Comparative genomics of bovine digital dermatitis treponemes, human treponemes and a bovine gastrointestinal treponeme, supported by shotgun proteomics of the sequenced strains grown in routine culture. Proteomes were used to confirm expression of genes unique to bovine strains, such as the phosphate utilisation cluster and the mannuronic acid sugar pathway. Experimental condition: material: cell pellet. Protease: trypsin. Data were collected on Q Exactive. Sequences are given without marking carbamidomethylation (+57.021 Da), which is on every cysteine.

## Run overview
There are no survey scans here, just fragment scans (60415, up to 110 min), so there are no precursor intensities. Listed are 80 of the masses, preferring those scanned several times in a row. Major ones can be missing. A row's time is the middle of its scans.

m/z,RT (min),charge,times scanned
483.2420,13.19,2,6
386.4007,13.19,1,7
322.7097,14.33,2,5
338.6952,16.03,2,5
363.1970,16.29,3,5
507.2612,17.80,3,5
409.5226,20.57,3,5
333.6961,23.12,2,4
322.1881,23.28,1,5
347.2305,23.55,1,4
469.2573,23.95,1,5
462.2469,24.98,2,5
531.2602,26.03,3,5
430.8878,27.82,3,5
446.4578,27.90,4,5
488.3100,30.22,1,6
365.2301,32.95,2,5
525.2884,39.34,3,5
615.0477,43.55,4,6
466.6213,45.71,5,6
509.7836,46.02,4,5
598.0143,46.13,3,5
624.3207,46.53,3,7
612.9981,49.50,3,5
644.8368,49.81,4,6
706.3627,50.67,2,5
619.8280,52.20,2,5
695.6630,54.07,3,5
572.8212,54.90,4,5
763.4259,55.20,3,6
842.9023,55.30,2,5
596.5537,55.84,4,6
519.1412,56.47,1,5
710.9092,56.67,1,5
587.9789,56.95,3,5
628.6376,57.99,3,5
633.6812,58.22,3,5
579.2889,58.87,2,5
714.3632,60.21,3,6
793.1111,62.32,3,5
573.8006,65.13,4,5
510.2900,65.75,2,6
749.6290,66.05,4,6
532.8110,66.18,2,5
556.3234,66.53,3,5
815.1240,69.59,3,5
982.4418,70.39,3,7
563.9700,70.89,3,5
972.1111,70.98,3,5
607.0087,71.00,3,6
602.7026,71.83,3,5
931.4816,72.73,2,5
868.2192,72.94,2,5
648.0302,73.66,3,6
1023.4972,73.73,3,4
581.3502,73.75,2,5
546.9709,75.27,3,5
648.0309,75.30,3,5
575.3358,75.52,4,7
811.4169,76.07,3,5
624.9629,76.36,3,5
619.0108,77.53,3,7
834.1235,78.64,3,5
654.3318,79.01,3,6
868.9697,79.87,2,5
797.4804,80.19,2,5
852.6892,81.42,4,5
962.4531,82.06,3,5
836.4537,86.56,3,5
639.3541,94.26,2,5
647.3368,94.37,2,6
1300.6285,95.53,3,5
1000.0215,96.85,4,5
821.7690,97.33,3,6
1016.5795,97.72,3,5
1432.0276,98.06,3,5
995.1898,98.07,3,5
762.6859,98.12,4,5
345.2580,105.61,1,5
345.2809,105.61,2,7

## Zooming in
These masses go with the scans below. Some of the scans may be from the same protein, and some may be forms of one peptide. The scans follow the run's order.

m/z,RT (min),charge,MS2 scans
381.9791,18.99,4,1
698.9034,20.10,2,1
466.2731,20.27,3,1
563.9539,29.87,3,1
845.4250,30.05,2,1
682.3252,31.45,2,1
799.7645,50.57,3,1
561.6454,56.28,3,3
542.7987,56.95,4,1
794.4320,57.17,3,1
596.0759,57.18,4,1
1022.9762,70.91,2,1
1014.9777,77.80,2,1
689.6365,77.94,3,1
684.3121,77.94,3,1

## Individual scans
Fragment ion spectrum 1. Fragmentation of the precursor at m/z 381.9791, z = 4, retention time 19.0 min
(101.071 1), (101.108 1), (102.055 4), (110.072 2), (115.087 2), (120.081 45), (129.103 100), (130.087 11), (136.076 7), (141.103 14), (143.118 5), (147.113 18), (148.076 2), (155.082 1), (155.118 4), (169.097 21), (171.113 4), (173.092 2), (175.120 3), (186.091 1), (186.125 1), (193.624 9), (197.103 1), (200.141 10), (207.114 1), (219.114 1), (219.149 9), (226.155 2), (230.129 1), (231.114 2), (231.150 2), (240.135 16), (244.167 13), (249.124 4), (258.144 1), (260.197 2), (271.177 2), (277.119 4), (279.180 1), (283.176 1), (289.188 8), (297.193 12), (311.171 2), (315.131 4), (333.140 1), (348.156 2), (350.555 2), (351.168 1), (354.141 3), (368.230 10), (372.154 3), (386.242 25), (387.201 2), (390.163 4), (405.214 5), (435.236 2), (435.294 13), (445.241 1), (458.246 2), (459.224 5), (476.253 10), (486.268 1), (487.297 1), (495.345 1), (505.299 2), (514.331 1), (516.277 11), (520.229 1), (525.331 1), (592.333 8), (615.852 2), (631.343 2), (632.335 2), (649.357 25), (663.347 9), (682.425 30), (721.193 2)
Candidate: KFEAPAAKPAKPAAK 0.99
Protein: Oxaloacetate decarboxylase alpha chain (oadA, A0A0B7GW12, Treponema phagedenis)
Fragment ions: a1 at 101.108, imm. E at 102.055, imm. F at 120.081, y1-H2O at 129.103, y1-NH3 at 130.087, y1 at 147.113, y4++ at 193.624, y2-H2O at 200.141, int. APA at 240.135, y3-H2O at 271.177, y3 at 289.188, int. AKP at 297.193, int. APAA at 311.171, int. FEA at 348.156, y11+++ at 350.555, y4-H2O at 368.230, y4 at 386.242, b3-H2O at 387.201, b3 at 405.214, b4-H2O at 458.246, b4-NH3 at 459.224, b4 at 476.253, y5 at 514.331, y11++ at 525.331, y7 at 682.425

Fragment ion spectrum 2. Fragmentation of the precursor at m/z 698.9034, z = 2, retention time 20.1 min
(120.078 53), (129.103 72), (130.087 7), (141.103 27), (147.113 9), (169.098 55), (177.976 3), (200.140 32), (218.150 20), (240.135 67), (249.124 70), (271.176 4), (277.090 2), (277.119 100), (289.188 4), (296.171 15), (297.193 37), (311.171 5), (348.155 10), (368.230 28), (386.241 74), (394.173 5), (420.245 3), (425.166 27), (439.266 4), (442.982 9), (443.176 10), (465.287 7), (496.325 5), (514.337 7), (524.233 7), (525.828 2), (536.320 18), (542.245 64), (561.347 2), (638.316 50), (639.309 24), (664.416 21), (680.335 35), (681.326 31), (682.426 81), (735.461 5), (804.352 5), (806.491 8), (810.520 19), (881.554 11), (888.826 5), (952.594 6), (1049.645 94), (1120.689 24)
Compared with scan 1, the neutral mass is about 128.10 Da lighter. Shared peaks include that scan's y1, y3, y4, y5 and y7. Shifted by that mass: that scan's b3 to 277.119 (b2 here), b4 to 348.155 (b3 here).
Candidate: FEAPAAKPAKPAAK 0.99
Protein: Oxaloacetate decarboxylase alpha chain (oadA, A0A0B7GW12, Treponema phagedenis)
Fragment ions: y1-H2O at 129.103, y1-NH3 at 130.087, int. AP-CO at 141.103, y1 at 147.113, int. AP at 169.098, y2-H2O at 200.140, y2 at 218.150, int. APA at 240.135, a2 at 249.124, y3-H2O at 271.176, b2 at 277.119, y3 at 289.188, int. AKP at 297.193, int. APAA at 311.171, b3 at 348.155, y4-H2O at 368.230, y4 at 386.241, y5 at 514.337, int. PAAKPA at 536.320, y7 at 682.426, y8 at 810.520, y9 at 881.554, y10 at 952.594, y11 at 1049.645, y12 at 1120.689

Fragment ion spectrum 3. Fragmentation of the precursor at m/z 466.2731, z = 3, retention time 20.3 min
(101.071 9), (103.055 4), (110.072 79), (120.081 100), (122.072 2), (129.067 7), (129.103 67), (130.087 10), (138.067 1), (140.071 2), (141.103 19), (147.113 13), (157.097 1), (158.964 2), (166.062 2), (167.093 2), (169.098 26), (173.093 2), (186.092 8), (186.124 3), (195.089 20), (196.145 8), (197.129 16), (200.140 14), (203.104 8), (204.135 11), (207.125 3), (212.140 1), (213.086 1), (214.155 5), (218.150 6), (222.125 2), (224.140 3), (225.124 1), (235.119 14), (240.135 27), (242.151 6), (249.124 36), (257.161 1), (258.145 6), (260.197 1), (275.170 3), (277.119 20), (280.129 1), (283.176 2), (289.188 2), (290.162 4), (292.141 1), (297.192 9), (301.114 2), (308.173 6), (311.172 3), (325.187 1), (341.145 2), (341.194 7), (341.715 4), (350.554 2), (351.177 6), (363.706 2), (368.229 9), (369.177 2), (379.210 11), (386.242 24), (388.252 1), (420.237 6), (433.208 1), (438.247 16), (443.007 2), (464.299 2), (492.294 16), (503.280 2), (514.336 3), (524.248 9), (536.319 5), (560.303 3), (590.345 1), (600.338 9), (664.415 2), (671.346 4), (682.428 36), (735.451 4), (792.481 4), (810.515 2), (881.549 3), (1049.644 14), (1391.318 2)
The same neutral mass as scan 2, in a different charge state and at about the same time. Shared peaks include scan 2's y2, y3, y4, y5, y7, y8, y9 and y11.
Candidate: FEAPAAKPAKPAAK 0.99
Protein: Oxaloacetate decarboxylase alpha chain (oadA, A0A0B7GW12, Treponema phagedenis)
Fragment ions: imm. F at 120.081, y1-H2O at 129.103, y1-NH3 at 130.087, y1 at 147.113, y2-H2O at 200.140, y2 at 218.150, int. APA at 240.135, a2 at 249.124, b2 at 277.119, y3 at 289.188, int. AKP at 297.192, int. APAA at 311.172, y7++ at 341.715, y11+++ at 350.554, y4-H2O at 368.229, int. EAPA at 369.177, y4 at 386.242, y5 at 514.336, int. PAAKPA at 536.319, y7 at 682.428, y8 at 810.515, y9 at 881.549, y11 at 1049.644
Looks chimeric with: HGIAIPHGK (2+, m/z 465.27): b2 at 195.089, y2 at 204.135, b3 at 308.173, y3 at 341.194, b4 at 379.210, y4 at 438.247, b5 at 492.294, y7 at 735.451

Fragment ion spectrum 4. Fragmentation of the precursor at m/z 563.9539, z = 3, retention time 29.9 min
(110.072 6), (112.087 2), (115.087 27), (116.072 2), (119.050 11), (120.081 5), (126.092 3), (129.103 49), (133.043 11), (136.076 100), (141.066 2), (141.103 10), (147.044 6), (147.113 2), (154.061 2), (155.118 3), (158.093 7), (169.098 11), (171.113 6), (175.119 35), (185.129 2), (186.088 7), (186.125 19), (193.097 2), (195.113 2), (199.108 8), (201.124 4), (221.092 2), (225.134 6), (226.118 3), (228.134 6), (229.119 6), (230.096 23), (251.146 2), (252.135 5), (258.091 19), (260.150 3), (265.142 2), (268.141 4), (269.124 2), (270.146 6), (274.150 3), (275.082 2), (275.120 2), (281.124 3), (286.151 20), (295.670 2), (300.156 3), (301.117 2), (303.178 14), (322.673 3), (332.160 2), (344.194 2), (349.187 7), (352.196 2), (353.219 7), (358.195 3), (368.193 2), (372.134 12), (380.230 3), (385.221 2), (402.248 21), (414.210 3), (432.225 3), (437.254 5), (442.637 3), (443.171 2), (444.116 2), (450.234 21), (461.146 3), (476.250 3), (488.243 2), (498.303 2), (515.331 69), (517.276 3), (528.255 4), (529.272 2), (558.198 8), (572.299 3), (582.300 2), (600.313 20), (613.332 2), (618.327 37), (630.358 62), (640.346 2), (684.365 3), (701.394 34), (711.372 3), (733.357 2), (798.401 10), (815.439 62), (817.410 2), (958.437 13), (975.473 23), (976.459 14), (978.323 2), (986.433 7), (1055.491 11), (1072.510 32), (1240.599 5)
Candidate: YGKTPAPCNADLVQR 0.99
Protein: Oxaloacetate decarboxylase alpha chain (oadA, A0A0B7GW12, Treponema phagedenis)
Fragment ions: imm. R-NH3 at 112.087, imm. C(cam) at 133.043, imm. Y at 136.076, int. PA-CO at 141.103, y1-NH3 at 158.093, int. PA at 169.098, int. TP-CO at 171.113, y1 at 175.119, int. NA at 186.088, int. GK at 186.125, a2 at 193.097, int. TP at 199.108, int. DL-CO at 201.124, b2 at 221.092, int. VQ at 228.134, int. DL at 229.119, int. PC-CO at 230.096, int. TPA-H2O at 252.135, int. PC at 258.091, b5-H2O++ at 265.142, int. TPA at 270.146, b5++ at 274.150, int. CN at 275.082, y2-NH3 at 286.151, int. ADL at 300.156, int. NAD at 301.117, y2 at 303.178, b3-NH3 at 332.160, b3 at 349.187, b7++ at 358.195, int. PCN at 372.134, y3-NH3 at 385.221, y3 at 402.248, b4-H2O at 432.225, int. APCN at 443.171, b4 at 450.234, int. CNAD at 461.146, y8++ at 488.243, y4-NH3 at 498.303, y4 at 515.331, y9-NH3++ at 528.255, b5-H2O at 529.272, int. PCNAD at 558.198, b6-H2O at 600.313, y5-NH3 at 613.332, b6 at 618.327, y5 at 630.358, y6-NH3 at 684.365, y6 at 701.394, y7-NH3 at 798.401, y7 at 815.439, y8-NH3 at 958.437, y8 at 975.473, y9-NH3 at 1055.491, y9 at 1072.510, y11 at 1240.599

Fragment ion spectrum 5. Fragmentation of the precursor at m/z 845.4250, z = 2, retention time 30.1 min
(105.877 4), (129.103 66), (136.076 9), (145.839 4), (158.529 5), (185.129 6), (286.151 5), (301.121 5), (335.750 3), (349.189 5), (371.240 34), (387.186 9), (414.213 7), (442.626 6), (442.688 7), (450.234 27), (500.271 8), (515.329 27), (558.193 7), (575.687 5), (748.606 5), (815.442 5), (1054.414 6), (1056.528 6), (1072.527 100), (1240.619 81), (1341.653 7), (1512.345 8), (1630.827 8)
Same neutral mass as scan 4, at another charge and at about the same time. The peaks in common include that scan's b3, b4, y4, y7, y9 and y11.
Candidate: YGKTPAPCNADLVQR 0.90
Protein: Oxaloacetate decarboxylase alpha chain (oadA, A0A0B7GW12, Treponema phagedenis)
Fragment ions: imm. Y at 136.076, y2-NH3 at 286.151, b3 at 349.189, b4 at 450.234, y4 at 515.329, y7 at 815.442, y9 at 1072.527, y11 at 1240.619, y12 at 1341.653

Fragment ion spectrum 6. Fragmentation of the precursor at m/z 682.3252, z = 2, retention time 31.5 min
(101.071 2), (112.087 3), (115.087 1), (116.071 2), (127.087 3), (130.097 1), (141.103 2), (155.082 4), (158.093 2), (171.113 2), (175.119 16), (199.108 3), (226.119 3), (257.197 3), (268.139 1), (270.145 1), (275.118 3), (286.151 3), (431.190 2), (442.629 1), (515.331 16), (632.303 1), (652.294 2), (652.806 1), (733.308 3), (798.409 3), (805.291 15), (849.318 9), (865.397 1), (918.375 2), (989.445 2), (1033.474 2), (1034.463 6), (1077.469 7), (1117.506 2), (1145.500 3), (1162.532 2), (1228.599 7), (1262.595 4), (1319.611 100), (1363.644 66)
Candidate: TPAPCNADLVQR and a sodium ion in place of a proton (+21.982 Da), position not fixed by the fragments 0.40; or none of these 0.60
Protein: Oxaloacetate decarboxylase alpha chain (oadA, A0A0B7GW12, Treponema phagedenis), if the peptide is right
Fragment ions: imm. Q at 101.071, imm. R-NH3 at 112.087, y1-NH3 at 158.093, a2 at 171.113, y1 at 175.119, b2 at 199.108, b3 at 270.145, y2-NH3 at 286.151, y4 at 515.331, b8 at 849.318, y9-NH3 at 1077.469, y11 at 1262.595, p at 1363.644

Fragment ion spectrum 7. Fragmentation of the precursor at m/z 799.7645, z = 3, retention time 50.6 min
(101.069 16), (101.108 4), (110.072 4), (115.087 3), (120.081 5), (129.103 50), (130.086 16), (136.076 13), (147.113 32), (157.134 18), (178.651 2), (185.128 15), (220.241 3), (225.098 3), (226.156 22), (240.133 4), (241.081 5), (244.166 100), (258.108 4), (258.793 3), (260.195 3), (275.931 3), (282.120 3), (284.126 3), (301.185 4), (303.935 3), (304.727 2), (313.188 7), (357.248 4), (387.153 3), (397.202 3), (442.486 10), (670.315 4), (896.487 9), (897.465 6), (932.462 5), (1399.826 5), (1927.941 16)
Candidate: ALQEEKM(ox)DALITERPADLLPK 0.90
Protein: Oxaloacetate decarboxylase alpha chain (oadA, A0A0B7GW12, Treponema phagedenis)
Fragment ions: imm. Q at 101.069, imm. K at 101.108, y1-H2O at 129.103, y1-NH3 at 130.086, y1 at 147.113, a2 at 157.134, b2 at 185.128, y2-H2O at 226.156, y2 at 244.166, int. QE at 258.108, int. PAD at 284.126, b3 at 313.188, y3 at 357.248, int. QEE at 387.153, b17 at 1927.941

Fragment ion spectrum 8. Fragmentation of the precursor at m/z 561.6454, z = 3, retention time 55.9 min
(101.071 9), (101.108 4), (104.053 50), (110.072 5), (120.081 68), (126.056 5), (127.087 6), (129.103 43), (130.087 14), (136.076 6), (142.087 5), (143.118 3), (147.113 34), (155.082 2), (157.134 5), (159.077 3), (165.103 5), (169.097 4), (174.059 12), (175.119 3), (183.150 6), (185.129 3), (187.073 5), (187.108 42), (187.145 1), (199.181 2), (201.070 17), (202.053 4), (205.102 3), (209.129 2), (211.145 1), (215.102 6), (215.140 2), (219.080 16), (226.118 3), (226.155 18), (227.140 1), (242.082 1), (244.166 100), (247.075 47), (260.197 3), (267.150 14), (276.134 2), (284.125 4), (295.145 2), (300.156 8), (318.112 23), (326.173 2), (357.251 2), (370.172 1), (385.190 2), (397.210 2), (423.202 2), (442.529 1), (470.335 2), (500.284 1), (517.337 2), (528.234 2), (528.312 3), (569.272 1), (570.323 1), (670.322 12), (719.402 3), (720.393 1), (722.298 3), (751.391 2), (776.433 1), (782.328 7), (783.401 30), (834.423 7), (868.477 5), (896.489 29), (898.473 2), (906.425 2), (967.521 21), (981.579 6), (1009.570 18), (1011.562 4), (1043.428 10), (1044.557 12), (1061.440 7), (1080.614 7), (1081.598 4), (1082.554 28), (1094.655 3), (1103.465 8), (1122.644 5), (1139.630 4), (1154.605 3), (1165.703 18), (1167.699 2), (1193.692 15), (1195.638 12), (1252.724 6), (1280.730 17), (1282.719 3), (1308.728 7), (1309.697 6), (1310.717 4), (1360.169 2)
Relative to scan 7, this peptide measures about 714.36 Da lighter. The peaks in common include scan 7's y1, y2 and y3.
Candidate: MDALITERPADLLPK 0.99
Protein: Oxaloacetate decarboxylase alpha chain (oadA, A0A0B7GW12, Treponema phagedenis)
Fragment ions: imm. K at 101.108, imm. M at 104.053, y1-H2O at 129.103, y1-NH3 at 130.087, y1 at 147.113, a2 at 219.080, y2-H2O at 226.155, y2-NH3 at 227.140, y2 at 244.166, b2 at 247.075, int. PAD at 284.125, int. DAL at 300.156, b3 at 318.112, y3 at 357.251, int. PADL at 397.210, y4 at 470.335, int. ITER at 500.284, y10++ at 570.323, b13++ at 720.393, y14++ at 776.433, y10 at 1139.630, y11 at 1252.724

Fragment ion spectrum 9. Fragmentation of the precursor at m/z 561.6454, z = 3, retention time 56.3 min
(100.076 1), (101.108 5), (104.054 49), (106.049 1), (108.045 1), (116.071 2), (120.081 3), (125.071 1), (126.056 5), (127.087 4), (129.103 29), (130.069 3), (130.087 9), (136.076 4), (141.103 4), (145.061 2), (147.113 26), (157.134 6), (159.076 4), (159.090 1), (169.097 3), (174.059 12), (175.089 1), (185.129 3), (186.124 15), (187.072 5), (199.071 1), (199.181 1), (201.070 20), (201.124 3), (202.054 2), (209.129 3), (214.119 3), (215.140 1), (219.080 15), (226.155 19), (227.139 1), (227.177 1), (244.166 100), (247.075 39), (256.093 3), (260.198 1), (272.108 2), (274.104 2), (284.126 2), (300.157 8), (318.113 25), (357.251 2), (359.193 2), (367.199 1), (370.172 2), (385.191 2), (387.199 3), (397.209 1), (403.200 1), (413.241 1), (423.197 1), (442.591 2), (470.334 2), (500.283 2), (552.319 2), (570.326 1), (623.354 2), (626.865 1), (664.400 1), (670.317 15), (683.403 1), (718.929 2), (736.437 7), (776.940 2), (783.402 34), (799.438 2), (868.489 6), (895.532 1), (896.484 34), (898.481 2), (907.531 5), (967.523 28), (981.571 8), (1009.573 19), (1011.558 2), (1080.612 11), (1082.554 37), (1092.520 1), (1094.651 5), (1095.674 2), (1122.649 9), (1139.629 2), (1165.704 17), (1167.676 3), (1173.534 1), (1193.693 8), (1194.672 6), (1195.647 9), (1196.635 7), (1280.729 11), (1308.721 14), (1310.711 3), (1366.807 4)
Same precursor as scan 8 and at about the same time. Shared peaks include that scan's b2, b3, y1, y2, y3, y4 and y10++.
Candidate: MDALITERPADLLPK 0.99
Protein: Oxaloacetate decarboxylase alpha chain (oadA, A0A0B7GW12, Treponema phagedenis)
Fragment ions: imm. K at 101.108, imm. M at 104.054, y1-H2O at 129.103, y1-NH3 at 130.087, y1 at 147.113, a2 at 219.080, y2-H2O at 226.155, y2-NH3 at 227.139, y2 at 244.166, b2 at 247.075, int. PAD at 284.126, int. DAL at 300.157, b3 at 318.113, y3 at 357.251, int. TER at 387.199, int. PADL at 397.209, int. DALI at 413.241, y4 at 470.334, int. ITER at 500.283, y10++ at 570.326, y11++ at 626.865, y12++ at 683.403, y13++ at 718.929

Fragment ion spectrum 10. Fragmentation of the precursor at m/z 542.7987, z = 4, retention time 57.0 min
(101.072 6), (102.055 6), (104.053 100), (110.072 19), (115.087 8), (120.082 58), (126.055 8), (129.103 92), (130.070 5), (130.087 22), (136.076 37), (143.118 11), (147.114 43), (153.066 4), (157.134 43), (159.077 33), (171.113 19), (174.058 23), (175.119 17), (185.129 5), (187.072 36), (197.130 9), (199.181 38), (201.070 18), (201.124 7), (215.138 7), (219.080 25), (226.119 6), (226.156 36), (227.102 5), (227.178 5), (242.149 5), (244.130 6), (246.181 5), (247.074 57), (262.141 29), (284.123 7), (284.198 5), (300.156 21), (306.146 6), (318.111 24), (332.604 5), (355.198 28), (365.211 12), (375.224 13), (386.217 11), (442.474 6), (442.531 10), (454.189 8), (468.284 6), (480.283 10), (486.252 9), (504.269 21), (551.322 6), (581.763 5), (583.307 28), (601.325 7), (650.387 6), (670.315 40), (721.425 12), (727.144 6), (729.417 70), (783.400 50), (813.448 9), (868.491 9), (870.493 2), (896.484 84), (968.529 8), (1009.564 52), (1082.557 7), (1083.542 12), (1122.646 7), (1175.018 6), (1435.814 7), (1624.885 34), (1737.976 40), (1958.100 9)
Compared with scan 8, this peptide measures about 485.25 Da heavier. The peaks in common include that scan's b2, b3 and y1. Moved by the same mass: that scan's y2 to 729.417 (y6 here), y10 to 1624.885 (y14 here), y11 to 1737.976 (y15 here).
Candidate: MDALITERPADLLPKELDK 0.99
Protein: Oxaloacetate decarboxylase alpha chain (oadA, A0A0B7GW12, Treponema phagedenis)
Fragment ions: imm. E at 102.055, imm. M at 104.053, y1-H2O at 129.103, y1-NH3 at 130.087, y1 at 147.114, a2 at 219.080, y2-H2O at 244.130, b2 at 247.074, y2 at 262.141, int. PAD at 284.123, int. DAL at 300.156, b3 at 318.111, int. PKE at 355.198, y6++ at 365.211, y3 at 375.224, int. LPKE at 468.284, y4-H2O at 486.252, y4 at 504.269, int. PKELD at 583.307, y6 at 729.417, y14 at 1624.885, y15 at 1737.976

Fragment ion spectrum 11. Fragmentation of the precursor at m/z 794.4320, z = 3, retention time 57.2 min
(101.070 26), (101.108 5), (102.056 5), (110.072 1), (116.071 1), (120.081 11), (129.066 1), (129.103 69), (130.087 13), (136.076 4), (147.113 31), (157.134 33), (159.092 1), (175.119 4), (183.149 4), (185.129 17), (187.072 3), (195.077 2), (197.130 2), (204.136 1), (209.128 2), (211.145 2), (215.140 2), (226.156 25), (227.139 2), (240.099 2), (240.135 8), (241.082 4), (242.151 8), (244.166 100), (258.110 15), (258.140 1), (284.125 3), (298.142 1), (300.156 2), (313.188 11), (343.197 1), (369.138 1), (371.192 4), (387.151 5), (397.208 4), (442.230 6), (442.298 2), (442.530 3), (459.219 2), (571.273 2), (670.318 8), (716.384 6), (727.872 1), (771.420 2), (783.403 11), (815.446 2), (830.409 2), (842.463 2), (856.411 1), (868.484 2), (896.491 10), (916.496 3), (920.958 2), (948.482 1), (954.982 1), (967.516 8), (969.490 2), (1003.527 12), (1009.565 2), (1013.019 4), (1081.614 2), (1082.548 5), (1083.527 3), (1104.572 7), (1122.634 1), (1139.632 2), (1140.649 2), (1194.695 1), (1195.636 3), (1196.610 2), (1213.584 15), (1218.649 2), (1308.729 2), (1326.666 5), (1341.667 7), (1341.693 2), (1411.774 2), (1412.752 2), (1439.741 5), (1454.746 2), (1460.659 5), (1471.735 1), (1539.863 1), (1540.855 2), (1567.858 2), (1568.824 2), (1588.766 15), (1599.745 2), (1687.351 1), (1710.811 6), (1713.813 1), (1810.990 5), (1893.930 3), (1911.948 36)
Compared with scan 7, the neutral mass is about 16.00 Da lighter. Recurring here: scan 7's b2, b3, y1 and y2. Shifted by that mass: that scan's b17 to 1911.948.
Candidate: ALQEEKMDALITERPADLLPK 0.99
Protein: Oxaloacetate decarboxylase alpha chain (oadA, A0A0B7GW12, Treponema phagedenis)
Fragment ions: imm. Q at 101.070, imm. K at 101.108, imm. E at 102.056, y1-H2O at 129.103, y1-NH3 at 130.087, y1 at 147.113, a2 at 157.134, b2 at 185.129, y2-H2O at 226.156, y2-NH3 at 227.139, y2 at 244.166, int. PAD at 284.125, int. DAL at 300.156, b3 at 313.188, int. QEE-H2O at 369.138, int. LQE at 371.192, int. QEE at 387.151, int. PADL at 397.208, b4 at 442.230, b5 at 571.273, b13-H2O++ at 727.872, b7 at 830.409, b18++ at 1013.019, b12-NH3 at 1326.666, b17-H2O at 1893.930, b17 at 1911.948

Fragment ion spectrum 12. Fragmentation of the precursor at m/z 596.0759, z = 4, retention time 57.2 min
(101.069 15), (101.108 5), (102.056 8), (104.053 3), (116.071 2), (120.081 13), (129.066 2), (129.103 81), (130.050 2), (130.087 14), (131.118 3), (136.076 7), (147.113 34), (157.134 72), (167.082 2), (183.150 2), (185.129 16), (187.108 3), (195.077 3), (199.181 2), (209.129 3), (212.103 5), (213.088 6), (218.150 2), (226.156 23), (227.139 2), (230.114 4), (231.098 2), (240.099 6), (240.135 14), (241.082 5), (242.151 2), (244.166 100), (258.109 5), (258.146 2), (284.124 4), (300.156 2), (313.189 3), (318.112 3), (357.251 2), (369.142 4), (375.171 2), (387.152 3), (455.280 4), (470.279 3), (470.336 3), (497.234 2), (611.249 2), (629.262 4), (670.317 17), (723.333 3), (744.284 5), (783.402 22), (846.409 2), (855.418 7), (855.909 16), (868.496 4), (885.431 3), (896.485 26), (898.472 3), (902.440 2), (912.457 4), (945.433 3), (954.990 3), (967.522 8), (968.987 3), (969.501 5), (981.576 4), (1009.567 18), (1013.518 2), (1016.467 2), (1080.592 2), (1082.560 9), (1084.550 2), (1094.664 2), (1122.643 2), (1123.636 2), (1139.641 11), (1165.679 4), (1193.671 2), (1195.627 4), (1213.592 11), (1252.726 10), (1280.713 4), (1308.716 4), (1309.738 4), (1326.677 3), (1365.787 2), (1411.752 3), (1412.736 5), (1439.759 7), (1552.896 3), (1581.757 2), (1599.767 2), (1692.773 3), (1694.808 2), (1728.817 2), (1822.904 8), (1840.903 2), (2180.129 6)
Same neutral mass as scan 11, in a different charge state and at about the same time. Shared peaks include that scan's b2, b3, y1 and y2.
Candidate: ALQEEKMDALITERPADLLPK 0.99
Protein: Oxaloacetate decarboxylase alpha chain (oadA, A0A0B7GW12, Treponema phagedenis)
Fragment ions: imm. K at 101.108, imm. E at 102.056, imm. M at 104.053, y1-H2O at 129.103, y1-NH3 at 130.087, y1 at 147.113, a2 at 157.134, b2 at 185.129, y2-H2O at 226.156, y2-NH3 at 227.139, y2 at 244.166, int. PAD at 284.124, int. DAL at 300.156, b3 at 313.189, int. MDA at 318.112, y3 at 357.251, int. QEE-H2O at 369.142, int. KMD at 375.171, int. QEE at 387.152, y8++ at 455.280, y4 at 470.336, b8 at 945.433, b9 at 1016.467, y10 at 1139.641, y11 at 1252.726, b12-NH3 at 1326.677, y19-NH3 at 2180.129

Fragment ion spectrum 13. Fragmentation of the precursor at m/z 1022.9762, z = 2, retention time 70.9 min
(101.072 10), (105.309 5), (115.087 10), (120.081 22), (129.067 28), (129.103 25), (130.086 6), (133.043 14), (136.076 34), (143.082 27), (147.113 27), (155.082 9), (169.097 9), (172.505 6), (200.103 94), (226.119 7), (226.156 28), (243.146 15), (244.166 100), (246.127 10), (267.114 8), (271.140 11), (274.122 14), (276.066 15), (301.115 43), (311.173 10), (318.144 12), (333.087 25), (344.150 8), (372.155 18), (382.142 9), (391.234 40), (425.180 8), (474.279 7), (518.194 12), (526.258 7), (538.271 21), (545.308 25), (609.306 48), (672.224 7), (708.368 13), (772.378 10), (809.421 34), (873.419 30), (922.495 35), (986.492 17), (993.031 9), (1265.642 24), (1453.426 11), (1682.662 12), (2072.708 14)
Candidate: AAGAGDCIEDVLTYAM(ox)FPK 0.99
Protein: Oxaloacetate decarboxylase alpha chain (oadA, A0A0B7GW12, Treponema phagedenis)
Fragment ions: int. AG-CO at 101.072, a2 at 115.087, imm. F at 120.081, int. AG at 129.067, y1-H2O at 129.103, y1-NH3 at 130.086, imm. C(cam) at 133.043, imm. Y at 136.076, b2 at 143.082, y1 at 147.113, b3 at 200.103, y2-H2O at 226.156, a4 at 243.146, y2 at 244.166, int. CI-CO at 246.127, b4 at 271.140, int. CI at 274.122, int. DC at 276.066, int. GAGD at 301.115, int. GDC at 333.087, int. YAM(ox) at 382.142, y3 at 391.234, b6-H2O at 425.180, int. DCIE at 518.194, y4 at 538.271, y5-CH4SO at 545.308, y5 at 609.306, y6-CH4SO at 708.368, y6 at 772.378, y7-CH4SO at 809.421, y7 at 873.419, y11-CH4SO at 1265.642

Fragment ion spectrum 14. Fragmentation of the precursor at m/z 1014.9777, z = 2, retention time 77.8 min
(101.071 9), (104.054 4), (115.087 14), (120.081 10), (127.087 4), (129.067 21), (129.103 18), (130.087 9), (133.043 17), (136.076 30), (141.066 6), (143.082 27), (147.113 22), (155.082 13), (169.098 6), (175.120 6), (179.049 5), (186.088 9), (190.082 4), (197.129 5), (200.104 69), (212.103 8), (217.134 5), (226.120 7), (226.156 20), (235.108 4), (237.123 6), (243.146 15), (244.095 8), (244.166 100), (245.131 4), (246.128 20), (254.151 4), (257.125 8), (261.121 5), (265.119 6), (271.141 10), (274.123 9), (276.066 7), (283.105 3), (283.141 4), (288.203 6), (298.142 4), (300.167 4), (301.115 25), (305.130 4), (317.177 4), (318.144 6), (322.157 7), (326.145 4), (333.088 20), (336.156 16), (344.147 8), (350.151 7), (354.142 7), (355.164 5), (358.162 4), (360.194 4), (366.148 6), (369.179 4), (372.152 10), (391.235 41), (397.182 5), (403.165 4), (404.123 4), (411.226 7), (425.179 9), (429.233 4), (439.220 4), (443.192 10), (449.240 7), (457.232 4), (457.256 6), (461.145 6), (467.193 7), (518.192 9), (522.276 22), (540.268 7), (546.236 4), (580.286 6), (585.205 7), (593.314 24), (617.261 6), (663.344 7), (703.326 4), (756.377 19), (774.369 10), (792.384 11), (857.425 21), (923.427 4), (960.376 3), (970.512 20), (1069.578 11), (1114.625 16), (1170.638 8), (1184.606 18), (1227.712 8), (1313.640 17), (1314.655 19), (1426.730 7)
Compared with scan 13, the neutral mass is about 16.00 Da lighter. The peaks in common include that scan's b2, b3, b4, y1, y2 and y3. Moved by the same mass: scan 13's y4 to 522.276, y5 to 593.314, y6 to 756.377, y7 to 857.425.
Candidate: AAGAGDCIEDVLTYAMFPK 0.99
Protein: Oxaloacetate decarboxylase alpha chain (oadA, A0A0B7GW12, Treponema phagedenis)
Fragment ions: int. AG-CO at 101.071, imm. M at 104.054, a2 at 115.087, imm. F at 120.081, int. AG at 129.067, y1-H2O at 129.103, y1-NH3 at 130.087, imm. C(cam) at 133.043, imm. Y at 136.076, b2 at 143.082, y1 at 147.113, int. GAG at 186.088, b3 at 200.104, int. FP-CO at 217.134, y2-H2O at 226.156, int. YA at 235.108, int. TY-CO at 237.123, a4 at 243.146, int. AGD at 244.095, y2 at 244.166, int. FP at 245.131, int. CI-CO at 246.128, int. AGAG at 257.125, int. TY at 265.119, b4 at 271.141, int. CI at 274.123, int. DC at 276.066, int. GAGD at 301.115, int. TYA-H2O at 318.144, int. GDC at 333.088, int. TYA at 336.156, int. EDV at 344.147, int. IED at 358.162, int. YAM at 366.148, y3 at 391.235, int. CIE at 403.165, int. AGDC at 404.123, b6-H2O at 425.179, int. DVLT at 429.233, b6 at 443.192, int. LTYA at 449.240, int. IEDV at 457.232, int. DCIE at 518.192, y4 at 522.276, b7-H2O at 585.205, y5 at 593.314, y6 at 756.377, y7 at 857.425, b10 at 960.376, y8 at 970.512, y9 at 1069.578, y10 at 1184.606, y11 at 1313.640, y11 isotope at 1314.655, y12 at 1426.730

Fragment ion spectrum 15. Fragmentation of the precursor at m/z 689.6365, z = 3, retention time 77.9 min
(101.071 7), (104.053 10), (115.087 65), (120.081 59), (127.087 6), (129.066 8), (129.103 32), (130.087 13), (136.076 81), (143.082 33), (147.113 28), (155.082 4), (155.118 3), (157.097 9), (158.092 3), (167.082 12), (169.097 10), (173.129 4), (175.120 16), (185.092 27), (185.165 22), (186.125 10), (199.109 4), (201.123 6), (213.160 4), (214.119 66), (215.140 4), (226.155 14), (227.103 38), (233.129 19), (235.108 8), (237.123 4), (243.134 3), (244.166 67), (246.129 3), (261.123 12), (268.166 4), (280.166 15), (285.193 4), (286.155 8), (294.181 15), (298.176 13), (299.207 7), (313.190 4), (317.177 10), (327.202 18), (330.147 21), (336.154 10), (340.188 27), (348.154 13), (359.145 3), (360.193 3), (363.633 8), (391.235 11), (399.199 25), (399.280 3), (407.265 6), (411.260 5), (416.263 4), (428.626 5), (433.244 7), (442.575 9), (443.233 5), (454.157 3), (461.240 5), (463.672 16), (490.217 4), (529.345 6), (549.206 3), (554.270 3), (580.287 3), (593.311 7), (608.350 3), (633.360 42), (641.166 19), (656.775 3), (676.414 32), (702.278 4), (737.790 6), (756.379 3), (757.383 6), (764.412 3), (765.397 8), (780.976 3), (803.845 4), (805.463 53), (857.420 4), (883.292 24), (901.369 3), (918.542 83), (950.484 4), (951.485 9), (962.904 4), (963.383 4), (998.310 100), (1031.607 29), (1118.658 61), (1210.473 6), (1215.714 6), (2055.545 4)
Relative to scan 14, this peptide measures about 37.95 Da heavier. The peaks in common include scan 14's b2, y1, y2, y3, y5, y6 and y7. Shifted by that mass: scan 14's b10 to 998.310.
Candidate: AAGAGDCIEDVLTYAMFPK, carrying a calcium ion in place of two protons (+37.947 Da) at an undetermined site 0.90
Protein: Oxaloacetate decarboxylase alpha chain (oadA, A0A0B7GW12, Treponema phagedenis)
Fragment ions: imm. M at 104.053, a2 at 115.087, imm. F at 120.081, y1-H2O at 129.103, y1-NH3 at 130.087, imm. Y at 136.076, b2 at 143.082, y1 at 147.113, y2-H2O at 226.155, y2 at 244.166, int. TYA at 336.154, y3 at 391.235, y5 at 593.311, b7 at 641.166, y6 at 756.379, y7 at 857.420, b9 at 883.292, y17++ at 962.904, b10 at 998.310, b12 at 1210.473

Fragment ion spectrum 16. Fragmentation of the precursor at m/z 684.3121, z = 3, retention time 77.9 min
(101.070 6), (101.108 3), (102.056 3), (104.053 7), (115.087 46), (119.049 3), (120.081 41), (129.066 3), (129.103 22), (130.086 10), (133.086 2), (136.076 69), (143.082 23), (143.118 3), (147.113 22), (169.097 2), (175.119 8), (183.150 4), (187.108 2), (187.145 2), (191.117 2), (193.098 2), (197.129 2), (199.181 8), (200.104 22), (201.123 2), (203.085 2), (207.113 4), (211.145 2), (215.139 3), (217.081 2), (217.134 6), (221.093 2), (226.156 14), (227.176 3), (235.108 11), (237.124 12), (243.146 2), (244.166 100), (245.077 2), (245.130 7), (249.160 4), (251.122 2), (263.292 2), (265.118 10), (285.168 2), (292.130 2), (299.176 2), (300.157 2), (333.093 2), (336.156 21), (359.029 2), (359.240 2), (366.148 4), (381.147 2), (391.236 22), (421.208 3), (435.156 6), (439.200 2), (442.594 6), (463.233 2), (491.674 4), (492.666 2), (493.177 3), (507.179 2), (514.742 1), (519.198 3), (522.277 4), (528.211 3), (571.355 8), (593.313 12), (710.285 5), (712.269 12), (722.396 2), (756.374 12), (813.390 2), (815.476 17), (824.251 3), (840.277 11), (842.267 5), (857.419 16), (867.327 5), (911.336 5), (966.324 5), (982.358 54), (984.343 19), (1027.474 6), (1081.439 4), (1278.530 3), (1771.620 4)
Relative to scan 14, the neutral mass is about 21.97 Da heavier. Shared peaks include scan 14's b3, y1, y2, y3, y4, y5, y6 and y7. Moved by the same mass: that scan's b10 to 982.358.
Candidate: AAGAGDCIEDVLTYAMFPK and a sodium ion in place of a proton (+21.982 Da), position not fixed by the fragments 0.90
Protein: Oxaloacetate decarboxylase alpha chain (oadA, A0A0B7GW12, Treponema phagedenis)
Fragment ions: int. AG-CO at 101.070, imm. K at 101.108, imm. E at 102.056, imm. M at 104.053, a2 at 115.087, imm. F at 120.081, int. AG at 129.066, y1-H2O at 129.103, y1-NH3 at 130.086, imm. Y at 136.076, b2 at 143.082, y1 at 147.113, int. LT-CO at 187.145, int. LT-H2O at 197.129, b3 at 200.104, int. AM at 203.085, int. YA-CO at 207.113, int. LT at 215.139, int. ED-CO at 217.081, int. FP-CO at 217.134, y2-H2O at 226.156, int. YA at 235.108, int. TY-CO at 237.124, y2 at 244.166, int. ED at 245.077, int. FP at 245.130, int. TY at 265.118, int. TYA at 336.156, int. YAM at 366.148, y3 at 391.236, y4 at 522.277, y5 at 593.313, y6 at 756.374, y7 at 857.419, b9 at 867.327, b10 at 982.358, b11 at 1081.439

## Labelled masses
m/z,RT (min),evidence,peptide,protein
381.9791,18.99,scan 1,KFEAPAAKPAKPAAK,oadA
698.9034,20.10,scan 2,FEAPAAKPAKPAAK,oadA
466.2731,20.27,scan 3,FEAPAAKPAKPAAK,oadA
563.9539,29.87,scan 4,YGKTPAPCNADLVQR,oadA
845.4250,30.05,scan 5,YGKTPAPCNADLVQR,oadA
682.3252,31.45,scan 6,"TPAPCNADLVQR plus a sodium ion in place of a proton (+21.982 Da), site not determined (only a guess)","oadA, if the peptide is right"
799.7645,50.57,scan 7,ALQEEKM(ox)DALITERPADLLPK,oadA
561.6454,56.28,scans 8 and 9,MDALITERPADLLPK,oadA
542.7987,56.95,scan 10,MDALITERPADLLPKELDK,oadA
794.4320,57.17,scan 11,ALQEEKMDALITERPADLLPK,oadA
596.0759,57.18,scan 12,ALQEEKMDALITERPADLLPK,oadA
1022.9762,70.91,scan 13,AAGAGDCIEDVLTYAM(ox)FPK,oadA
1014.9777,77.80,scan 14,AAGAGDCIEDVLTYAMFPK,oadA
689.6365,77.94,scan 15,AAGAGDCIEDVLTYAMFPK with a calcium ion in place of two protons (+37.947 Da) (unlocalised),oadA
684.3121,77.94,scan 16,AAGAGDCIEDVLTYAMFPK + a sodium ion in place of a proton (+21.982 Da) (site open),oadA

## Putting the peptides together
- Scans 1, 2, 3, 4, 5, 7, 8, 9, 10, 11, 12, 13, 14, 15 and 16: 7 peptides of Oxaloacetate decarboxylase alpha chain (oadA, A0A0B7GW12, Treponema phagedenis). These scans cover residues 372-411, 418-436 and 451-465 of its 599 residues. Scan 6 may belong here too.